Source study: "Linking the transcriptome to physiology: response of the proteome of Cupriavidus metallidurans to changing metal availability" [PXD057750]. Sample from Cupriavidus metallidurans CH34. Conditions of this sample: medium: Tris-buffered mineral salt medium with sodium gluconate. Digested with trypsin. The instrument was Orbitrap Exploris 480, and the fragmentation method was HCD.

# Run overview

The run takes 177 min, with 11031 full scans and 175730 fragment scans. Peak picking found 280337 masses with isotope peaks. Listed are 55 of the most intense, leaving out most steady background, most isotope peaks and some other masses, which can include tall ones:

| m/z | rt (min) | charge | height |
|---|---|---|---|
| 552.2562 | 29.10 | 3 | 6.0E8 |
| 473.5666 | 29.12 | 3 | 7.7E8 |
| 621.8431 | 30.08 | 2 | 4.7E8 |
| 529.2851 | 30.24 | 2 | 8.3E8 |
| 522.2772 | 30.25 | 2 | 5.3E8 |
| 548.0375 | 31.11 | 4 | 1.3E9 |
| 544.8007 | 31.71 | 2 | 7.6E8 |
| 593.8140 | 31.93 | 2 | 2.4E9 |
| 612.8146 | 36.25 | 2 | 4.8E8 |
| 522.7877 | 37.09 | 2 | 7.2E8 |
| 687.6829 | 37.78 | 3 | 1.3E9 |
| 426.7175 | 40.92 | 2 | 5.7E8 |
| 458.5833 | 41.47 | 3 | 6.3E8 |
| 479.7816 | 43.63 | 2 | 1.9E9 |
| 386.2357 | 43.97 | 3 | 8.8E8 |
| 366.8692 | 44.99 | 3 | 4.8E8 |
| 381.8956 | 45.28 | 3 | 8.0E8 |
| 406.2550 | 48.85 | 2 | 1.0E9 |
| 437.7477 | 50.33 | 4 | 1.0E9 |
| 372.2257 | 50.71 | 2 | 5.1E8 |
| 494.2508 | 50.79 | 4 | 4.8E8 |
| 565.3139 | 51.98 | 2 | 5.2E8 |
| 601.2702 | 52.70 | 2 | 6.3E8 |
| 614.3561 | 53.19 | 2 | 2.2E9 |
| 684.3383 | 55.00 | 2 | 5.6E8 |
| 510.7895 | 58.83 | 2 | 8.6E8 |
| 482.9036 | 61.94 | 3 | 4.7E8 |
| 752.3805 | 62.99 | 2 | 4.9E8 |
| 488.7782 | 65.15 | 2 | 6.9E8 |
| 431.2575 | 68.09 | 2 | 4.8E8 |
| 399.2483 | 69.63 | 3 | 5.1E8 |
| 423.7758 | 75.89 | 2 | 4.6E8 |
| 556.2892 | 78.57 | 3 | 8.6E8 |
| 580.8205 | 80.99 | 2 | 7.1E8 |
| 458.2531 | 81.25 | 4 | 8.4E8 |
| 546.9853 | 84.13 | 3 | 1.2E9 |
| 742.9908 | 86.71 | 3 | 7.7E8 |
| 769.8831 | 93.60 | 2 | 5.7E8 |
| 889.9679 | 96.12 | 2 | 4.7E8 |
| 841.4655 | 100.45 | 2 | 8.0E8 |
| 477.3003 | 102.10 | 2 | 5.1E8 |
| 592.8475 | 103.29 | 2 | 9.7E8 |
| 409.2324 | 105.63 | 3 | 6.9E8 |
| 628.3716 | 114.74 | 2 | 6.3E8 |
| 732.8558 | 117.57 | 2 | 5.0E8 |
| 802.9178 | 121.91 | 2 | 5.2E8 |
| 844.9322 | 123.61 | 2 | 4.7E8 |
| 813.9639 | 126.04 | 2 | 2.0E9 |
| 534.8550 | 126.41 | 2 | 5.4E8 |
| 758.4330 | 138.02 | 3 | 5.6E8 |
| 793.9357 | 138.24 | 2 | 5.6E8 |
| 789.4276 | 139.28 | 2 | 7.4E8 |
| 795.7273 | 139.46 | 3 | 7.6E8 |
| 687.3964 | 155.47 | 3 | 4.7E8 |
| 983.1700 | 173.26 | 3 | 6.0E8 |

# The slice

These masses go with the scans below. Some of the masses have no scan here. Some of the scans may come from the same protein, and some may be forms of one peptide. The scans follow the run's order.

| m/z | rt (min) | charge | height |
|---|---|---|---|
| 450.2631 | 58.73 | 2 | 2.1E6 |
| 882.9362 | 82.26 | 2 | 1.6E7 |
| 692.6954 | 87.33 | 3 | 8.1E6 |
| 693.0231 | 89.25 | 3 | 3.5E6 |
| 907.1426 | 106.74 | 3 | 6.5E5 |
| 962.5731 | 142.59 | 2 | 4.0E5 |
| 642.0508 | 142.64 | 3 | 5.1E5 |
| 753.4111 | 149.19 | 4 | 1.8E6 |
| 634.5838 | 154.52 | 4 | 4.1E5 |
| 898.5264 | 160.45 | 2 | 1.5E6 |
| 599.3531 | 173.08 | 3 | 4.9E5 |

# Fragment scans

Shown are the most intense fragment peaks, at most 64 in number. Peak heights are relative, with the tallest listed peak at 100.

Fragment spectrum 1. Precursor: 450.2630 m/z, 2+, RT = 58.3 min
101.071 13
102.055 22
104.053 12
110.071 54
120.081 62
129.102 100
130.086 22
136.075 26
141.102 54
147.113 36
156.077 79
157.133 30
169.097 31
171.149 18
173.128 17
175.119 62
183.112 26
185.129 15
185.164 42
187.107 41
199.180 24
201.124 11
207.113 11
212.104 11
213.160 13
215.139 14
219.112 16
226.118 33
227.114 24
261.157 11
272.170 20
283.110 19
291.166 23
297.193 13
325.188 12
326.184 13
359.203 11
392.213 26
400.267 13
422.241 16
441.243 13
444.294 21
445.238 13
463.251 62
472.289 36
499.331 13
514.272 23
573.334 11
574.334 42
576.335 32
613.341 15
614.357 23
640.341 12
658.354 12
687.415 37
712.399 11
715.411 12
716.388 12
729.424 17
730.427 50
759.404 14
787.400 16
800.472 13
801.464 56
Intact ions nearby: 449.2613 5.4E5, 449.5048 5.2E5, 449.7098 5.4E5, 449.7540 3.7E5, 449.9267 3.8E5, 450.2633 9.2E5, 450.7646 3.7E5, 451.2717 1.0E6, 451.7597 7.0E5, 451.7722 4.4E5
Labelled peaks:
mz,ion
147.113,y1 +K
291.166,y3 +GS
392.213,y4 +T
463.251,y5 +A
576.335,y6 +I
129.102,y1-H2O
130.086,y1-NH3
445.238,y5-H2O
183.112,a2
101.071,imm Q
Possible identities:
  (-17.03)-QVIIATGSK: 90%

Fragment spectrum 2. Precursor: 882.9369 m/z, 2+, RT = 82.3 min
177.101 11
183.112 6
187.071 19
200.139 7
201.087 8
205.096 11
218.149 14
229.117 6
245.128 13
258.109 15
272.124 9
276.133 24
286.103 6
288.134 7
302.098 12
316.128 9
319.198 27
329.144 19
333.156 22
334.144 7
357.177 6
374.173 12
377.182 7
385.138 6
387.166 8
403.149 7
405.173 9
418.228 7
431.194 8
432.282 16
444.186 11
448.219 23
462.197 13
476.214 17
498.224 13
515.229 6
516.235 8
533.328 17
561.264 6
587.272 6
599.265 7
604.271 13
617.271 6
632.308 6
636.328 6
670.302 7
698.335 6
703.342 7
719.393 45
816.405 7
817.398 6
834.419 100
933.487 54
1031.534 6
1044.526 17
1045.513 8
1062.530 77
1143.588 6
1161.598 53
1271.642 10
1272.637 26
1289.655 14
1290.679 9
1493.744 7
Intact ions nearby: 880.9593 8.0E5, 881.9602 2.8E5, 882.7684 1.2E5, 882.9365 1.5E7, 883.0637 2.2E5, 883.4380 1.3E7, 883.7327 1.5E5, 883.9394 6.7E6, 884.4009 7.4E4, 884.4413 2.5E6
Labelled peaks:
mz,ion
218.149,y2 +AK
319.198,y3 +T
432.282,y4 +L
533.328,y5 +T
719.393,y7 +GE
834.419,y8 +N(+0.98)
933.487,y9 +V
1062.530,y10 +E
1161.598,y11 +V
1289.655,y12 +Q
1493.744,y14 +GF
272.124,b3 +AAE
329.144,b4 +G
476.214,b5 +F
604.271,b6 +Q
703.342,b7 +V
200.139,y2-H2O
816.405,y8-H2O
817.398,y8-NH3
1044.526,y10-H2O
1045.513,y10-NH3
1143.588,y11-H2O
1271.642,y12-H2O
1272.637,y12-NH3
636.328,y12-H2O 2+
448.219,a5
177.101,internal-GF-CO
187.071,internal-EG
201.087,internal-AE
205.096,internal-GF
229.117,internal-VE
258.109,internal-AEG
276.133,internal-FQ
302.098,internal-N(+0.98)GE
333.156,internal-GFQ
357.177,internal-QVE
405.173,internal-AEGF
462.197,internal-EGFQ
Possible identities:
  AAEGFQVEVN(+0.98)GETLTAK: 99%

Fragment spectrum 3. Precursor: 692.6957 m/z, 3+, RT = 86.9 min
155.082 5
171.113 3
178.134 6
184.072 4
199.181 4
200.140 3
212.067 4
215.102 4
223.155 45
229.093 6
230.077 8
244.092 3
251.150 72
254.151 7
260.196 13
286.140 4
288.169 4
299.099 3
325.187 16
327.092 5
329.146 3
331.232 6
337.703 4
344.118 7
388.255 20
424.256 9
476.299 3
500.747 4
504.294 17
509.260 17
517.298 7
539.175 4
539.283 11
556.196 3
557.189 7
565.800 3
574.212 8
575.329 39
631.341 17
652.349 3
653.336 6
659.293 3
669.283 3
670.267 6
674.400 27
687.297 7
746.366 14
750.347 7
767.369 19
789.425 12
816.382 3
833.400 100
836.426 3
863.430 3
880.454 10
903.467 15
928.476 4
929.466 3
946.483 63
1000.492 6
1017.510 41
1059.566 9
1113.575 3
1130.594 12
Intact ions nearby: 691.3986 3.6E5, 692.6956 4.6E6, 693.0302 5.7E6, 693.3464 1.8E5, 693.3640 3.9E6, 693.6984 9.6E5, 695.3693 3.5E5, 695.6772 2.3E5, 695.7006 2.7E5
Labelled peaks:
mz,ion
260.196,y2 +LK
331.232,y3 +A
388.255,y4 +G
517.298,y5 +E
631.341,y6 +N
746.366,y7 +D
833.400,y8 +S
946.483,y9 +I
1059.566,y10 +L
836.426,y16 2+
251.150,b2 +HL
504.294,b5 +PGV
575.329,b6 +A
288.169,b6 2+
674.400,b7 +V
337.703,b7 2+
789.425,b8 +D
903.467,b9 +N
1017.510,b10 +N
509.260,b10 2+
1130.594,b11 +L
565.800,b11 2+
928.476,y9-H2O
1000.492,b10-NH3
500.747,b10-NH3 2+
1113.575,b11-NH3
223.155,a2
476.299,a5
155.082,internal-PG
171.113,internal-VA
215.102,internal-VD
229.093,internal-NN
230.077,internal-DN
244.092,internal-NE
254.151,internal-PGV
286.140,internal-AVD
325.187,internal-PGVA
329.146,internal-VDN
344.118,internal-DNN
424.256,internal-PGVAV
539.283,internal-PGVAVD
Possible identities:
  HLPGVAVDNNLISDNEGALK: 99%

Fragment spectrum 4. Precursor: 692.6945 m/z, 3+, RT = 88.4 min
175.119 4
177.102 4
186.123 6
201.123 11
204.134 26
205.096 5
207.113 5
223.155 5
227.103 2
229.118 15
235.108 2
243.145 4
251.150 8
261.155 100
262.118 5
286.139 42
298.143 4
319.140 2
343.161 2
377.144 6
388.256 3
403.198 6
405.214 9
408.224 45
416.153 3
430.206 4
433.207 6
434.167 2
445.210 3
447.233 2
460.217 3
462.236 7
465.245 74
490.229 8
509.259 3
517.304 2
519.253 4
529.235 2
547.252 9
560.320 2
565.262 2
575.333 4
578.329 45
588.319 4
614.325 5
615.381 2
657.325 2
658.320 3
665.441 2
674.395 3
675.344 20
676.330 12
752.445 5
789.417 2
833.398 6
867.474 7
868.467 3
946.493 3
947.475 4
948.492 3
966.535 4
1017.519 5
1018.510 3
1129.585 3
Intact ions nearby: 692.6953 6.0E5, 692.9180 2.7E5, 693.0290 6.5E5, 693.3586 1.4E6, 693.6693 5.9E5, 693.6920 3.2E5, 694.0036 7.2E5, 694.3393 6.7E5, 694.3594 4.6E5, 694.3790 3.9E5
Same precursor as scan 3, but 2 min later. Shared peaks include that scan's b7, b8, b10, b10 2+, y4, y5, y8 and y9.
Labelled peaks:
mz,ion
388.256,y4
517.304,y5 +E
833.398,y8 +SDN
946.493,y9 +I
251.150,b2 +HL
575.333,b6
674.395,b7 +V
789.417,b8 +D
1017.519,b10 +NN
509.259,b10 2+
614.325,y6-NH3
223.155,a2
Possible identities:
  HLPGVAVDNNLISDNEGALK: 90%

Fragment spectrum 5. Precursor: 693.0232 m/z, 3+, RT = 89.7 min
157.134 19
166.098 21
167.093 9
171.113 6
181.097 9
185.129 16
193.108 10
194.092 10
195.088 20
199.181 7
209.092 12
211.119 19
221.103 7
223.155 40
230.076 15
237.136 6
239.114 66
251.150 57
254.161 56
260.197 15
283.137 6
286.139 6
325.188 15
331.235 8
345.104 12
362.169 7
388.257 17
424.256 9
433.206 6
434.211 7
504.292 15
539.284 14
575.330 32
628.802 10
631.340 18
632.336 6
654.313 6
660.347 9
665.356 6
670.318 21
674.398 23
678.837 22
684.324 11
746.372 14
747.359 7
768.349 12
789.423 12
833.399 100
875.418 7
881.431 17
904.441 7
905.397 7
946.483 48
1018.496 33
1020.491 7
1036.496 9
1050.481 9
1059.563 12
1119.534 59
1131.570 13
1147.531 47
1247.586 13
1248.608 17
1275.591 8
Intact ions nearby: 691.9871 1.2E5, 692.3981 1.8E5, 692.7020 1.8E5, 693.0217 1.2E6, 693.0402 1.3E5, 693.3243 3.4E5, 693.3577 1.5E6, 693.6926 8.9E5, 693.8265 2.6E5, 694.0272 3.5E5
Compared with scan 3, the neutral mass is about 0.98 Da heavier. Shared peaks include that scan's y2, y3, y4, y6, y7, y8, y9 and y10. Moved by the same mass: that scan's b9 to 904.441, b10 to 1018.496, b11 to 1131.570.
Labelled peaks:
mz,ion
260.197,y2 +LK
331.235,y3 +A
388.257,y4 +G
631.340,y6 +NE
746.372,y7 +D
833.399,y8 +S
946.483,y9 +I
1059.563,y10 +L
251.150,b2 +HL
504.292,b5 +PGV
575.330,b6 +A
674.398,b7 +V
789.423,b8 +D
904.441,b9 +N(+0.98)
1018.496,b10 +N
1131.570,b11 +L
223.155,a2
286.139,internal-AVD
325.188,internal-PGVA
345.104,internal-DN(+0.98)N
424.256,internal-PGVAV
539.284,internal-PGVAVD
Possible identities:
  HLPGVAVDN(+0.98)NLISDNEGALK: 80%
  HLPGVAVDNN(+0.98)LISDNEGALK: 20%
The doubt is over which residue is modified.

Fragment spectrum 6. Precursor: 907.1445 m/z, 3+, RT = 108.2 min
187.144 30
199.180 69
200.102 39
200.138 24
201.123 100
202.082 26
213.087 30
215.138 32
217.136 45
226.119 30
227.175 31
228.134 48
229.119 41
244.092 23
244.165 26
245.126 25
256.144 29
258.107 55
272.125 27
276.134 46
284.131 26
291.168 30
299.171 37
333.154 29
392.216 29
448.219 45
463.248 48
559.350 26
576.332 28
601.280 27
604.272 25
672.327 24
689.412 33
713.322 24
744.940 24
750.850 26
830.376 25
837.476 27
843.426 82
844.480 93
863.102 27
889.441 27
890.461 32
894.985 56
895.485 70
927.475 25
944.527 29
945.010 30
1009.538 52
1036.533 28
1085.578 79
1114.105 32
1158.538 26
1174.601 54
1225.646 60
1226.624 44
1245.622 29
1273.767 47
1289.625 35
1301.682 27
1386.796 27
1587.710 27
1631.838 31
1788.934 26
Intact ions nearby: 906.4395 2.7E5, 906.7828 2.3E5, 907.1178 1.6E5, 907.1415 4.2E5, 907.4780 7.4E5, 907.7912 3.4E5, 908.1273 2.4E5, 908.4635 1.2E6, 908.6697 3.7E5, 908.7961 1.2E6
Labelled peaks:
mz,ion
291.168,y3 +GSK
392.216,y4 +T
463.248,y5 +A
576.332,y6 +I
689.412,y7 +I
744.940,y14 2+
1788.934,y17 +NGE
894.985,y17 2+
944.527,y18 2+ +V
272.125,b3 +AAE
604.272,b6 +GFQ
1114.105,y21-NH3 2+
895.485,y17 2+ isotope
Possible identities:
  AAEGFQVEVNGETLTAK(+58.01)QVIIATGSK: 35%
  none of these: 65%

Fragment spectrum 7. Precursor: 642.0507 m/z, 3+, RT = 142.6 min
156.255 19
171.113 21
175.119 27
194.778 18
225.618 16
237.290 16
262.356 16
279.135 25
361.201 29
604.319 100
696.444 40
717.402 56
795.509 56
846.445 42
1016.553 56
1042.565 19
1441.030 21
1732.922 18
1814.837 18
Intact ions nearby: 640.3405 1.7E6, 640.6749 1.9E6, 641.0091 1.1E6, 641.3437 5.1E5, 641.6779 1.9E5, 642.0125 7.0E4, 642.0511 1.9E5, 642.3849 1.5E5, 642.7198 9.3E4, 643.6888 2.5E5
Labelled peaks:
mz,ion
175.119,y1 +R
361.201,y2 +W
604.319,y5 +GSV
717.402,y6 +L
846.445,y7 +E
1016.553,y9 +GL
696.444,b8
795.509,b9 +V
171.113,internal-LG
Possible identities:
  KLGVIGAGVIGLELGSVWR: 90%

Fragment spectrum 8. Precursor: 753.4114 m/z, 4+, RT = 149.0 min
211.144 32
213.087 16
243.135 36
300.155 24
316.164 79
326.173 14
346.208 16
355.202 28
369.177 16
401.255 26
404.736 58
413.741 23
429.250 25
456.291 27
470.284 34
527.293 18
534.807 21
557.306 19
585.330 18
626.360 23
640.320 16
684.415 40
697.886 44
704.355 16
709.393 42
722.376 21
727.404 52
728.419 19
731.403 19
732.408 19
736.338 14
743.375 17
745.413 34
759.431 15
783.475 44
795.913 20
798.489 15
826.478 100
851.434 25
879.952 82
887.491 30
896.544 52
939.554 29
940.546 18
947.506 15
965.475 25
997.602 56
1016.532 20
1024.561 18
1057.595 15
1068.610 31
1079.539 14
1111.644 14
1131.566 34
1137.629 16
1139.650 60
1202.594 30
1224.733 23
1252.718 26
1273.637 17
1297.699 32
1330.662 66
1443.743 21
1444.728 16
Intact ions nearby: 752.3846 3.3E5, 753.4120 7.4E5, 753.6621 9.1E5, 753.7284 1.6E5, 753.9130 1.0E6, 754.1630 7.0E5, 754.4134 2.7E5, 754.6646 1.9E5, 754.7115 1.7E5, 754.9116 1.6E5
Labelled peaks:
mz,ion
346.208,y3 +AQK
731.403,y6 +AK(+57.02)E
887.491,y8 +GV
1016.532,y9 +E
1131.566,y10 +D
1202.594,y11 +A
1273.637,y12 +A
1330.662,y13 +G
1443.743,y14 +L
722.376,y14 2+
795.913,y15 2+ +F
879.952,y17 2+ +PA
527.293,b5
626.360,b6 +V
727.404,b7 +T
826.478,b8 +V
413.741,b8 2+
939.554,b9 +L
470.284,b9 2+
1068.610,b10 +E
534.807,b10 2+
1139.650,b11 +A
1252.718,b12 +L
940.546,b19 2+
709.393,b7-H2O
355.202,b7-H2O 2+
404.736,b8-H2O 2+
1111.644,a11
1224.733,a12
211.144,internal-LP
243.135,internal-LE
300.155,internal-AEV
316.164,internal-PAF
429.250,internal-LPAF
557.306,internal-PAFLGA
Possible identities:
  RLGAEVTVLEALPAFLGAADEGVAK(+57.02)EAQK: 70%
  none of these: 30%

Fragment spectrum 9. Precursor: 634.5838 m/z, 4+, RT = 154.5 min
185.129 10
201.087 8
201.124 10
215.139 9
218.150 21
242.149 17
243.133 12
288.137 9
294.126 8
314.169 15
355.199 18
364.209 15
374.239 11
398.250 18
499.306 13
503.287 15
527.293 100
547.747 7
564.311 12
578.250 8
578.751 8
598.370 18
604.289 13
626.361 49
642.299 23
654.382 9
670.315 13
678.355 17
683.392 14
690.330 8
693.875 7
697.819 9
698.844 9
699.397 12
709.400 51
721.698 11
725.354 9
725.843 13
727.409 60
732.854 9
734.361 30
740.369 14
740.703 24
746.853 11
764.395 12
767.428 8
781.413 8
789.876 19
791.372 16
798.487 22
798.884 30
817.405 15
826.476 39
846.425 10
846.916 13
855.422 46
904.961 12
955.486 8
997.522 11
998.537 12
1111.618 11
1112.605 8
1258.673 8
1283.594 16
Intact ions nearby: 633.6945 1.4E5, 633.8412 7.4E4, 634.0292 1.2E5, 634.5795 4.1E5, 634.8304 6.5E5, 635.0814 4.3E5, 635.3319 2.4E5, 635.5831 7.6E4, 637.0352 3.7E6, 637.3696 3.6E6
Labelled peaks: no assignments
Possible identities: unidentified

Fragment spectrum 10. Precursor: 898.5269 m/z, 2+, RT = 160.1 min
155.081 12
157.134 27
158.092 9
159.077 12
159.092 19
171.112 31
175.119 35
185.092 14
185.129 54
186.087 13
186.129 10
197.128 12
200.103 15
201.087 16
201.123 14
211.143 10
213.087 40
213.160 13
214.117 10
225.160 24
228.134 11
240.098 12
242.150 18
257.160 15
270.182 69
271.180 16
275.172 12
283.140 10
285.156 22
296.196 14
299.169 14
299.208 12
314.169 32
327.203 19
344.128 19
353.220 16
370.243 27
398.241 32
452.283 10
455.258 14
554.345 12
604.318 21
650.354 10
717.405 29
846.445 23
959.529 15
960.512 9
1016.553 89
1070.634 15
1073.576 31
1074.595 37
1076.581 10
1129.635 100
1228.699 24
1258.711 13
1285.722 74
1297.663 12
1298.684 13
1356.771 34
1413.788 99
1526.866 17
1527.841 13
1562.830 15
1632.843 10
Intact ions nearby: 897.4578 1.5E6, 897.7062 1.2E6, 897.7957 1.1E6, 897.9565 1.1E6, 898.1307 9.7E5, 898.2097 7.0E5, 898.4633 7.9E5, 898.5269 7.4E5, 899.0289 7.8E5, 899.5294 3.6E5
Against scan 7, this peptide measures about 128.09 Da lighter. Recurring here: scan 7's y1, y5, y6, y7 and y9.
Labelled peaks:
mz,ion
175.119,y1 +R
604.318,y5
717.405,y6 +L
846.445,y7 +E
959.529,y8 +L
1016.553,y9 +G
1129.635,y10 +I
1228.699,y11 +V
1285.722,y12 +G
1356.771,y13 +A
1413.788,y14 +G
1526.866,y15 +I
171.112,b2 +LG
270.182,b3 +V
158.092,y1-NH3
186.087,internal-GAG
213.160,internal-VI
228.134,internal-AGV
242.150,internal-IGA
285.156,internal-GAGV
299.169,internal-IGAG
327.203,internal-GVIG
159.092,imm W
Possible identities:
  LGVIGAGVIGLELGSVWR: 99%
Probable co-eluting peptide: KAGIIAVDLDEGDFLIGAAVTDGQHDVMLFSDAGK [z=4] - b3 257.160, y3 275.172, b4 370.243, b13 1297.663

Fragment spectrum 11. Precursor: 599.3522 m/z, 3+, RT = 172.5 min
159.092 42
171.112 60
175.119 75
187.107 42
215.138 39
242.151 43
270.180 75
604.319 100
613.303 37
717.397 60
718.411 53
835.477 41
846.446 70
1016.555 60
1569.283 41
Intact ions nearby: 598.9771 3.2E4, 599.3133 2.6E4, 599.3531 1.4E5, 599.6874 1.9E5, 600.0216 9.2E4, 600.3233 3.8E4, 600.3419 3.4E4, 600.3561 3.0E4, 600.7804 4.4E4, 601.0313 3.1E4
The same neutral mass as scan 10, at another charge, but 12 min later. The peaks in common include that scan's b2, b3, y1, y5, y6, y7 and y9.
Labelled peaks:
mz,ion
175.119,y1 +R
604.319,y5
717.397,y6 +L
846.446,y7 +E
1016.555,y9 +GL
171.112,b2 +LG
270.180,b3 +V
187.107,internal-SV
242.151,internal-IGA
159.092,imm W
Possible identities:
  LGVIGAGVIGLELGSVWR: 90%

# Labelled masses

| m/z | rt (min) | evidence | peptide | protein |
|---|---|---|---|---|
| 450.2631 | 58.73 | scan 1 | (-17.03)-QVIIATGSK | odhL |
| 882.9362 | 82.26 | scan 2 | AAEGFQVEVN(+0.98)GETLTAK | odhL |
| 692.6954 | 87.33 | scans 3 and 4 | HLPGVAVDNNLISDNEGALK | odhL |
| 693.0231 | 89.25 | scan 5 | HLPGVAVDN(+0.98)NLISDNEGALK (site uncertain) | odhL |
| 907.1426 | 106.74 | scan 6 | AAEGFQVEVNGETLTAK(+58.01)QVIIATGSK (only a guess) | odhL, if the peptide is right |
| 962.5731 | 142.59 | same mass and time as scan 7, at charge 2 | KLGVIGAGVIGLELGSVWR | odhL |
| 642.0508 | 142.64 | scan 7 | KLGVIGAGVIGLELGSVWR | odhL |
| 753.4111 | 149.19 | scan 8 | RLGAEVTVLEALPAFLGAADEGVAK(+57.02)EAQK (uncertain) | odhL, if the peptide is right |
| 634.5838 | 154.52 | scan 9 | unlabelled | - |
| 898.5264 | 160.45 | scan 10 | LGVIGAGVIGLELGSVWR | odhL |
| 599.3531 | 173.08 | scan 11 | LGVIGAGVIGLELGSVWR | odhL |

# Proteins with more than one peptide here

- Scans 1, 2, 3, 4, 5, 7, 10 and 11: 5 peptides of Dihydrolipoyl dehydrogenase (odhL, Q1LLP9). These scans cover residues 130-155, 158-177 and 184-202 of its 474 residues. Scans 6 and 8 may belong here too.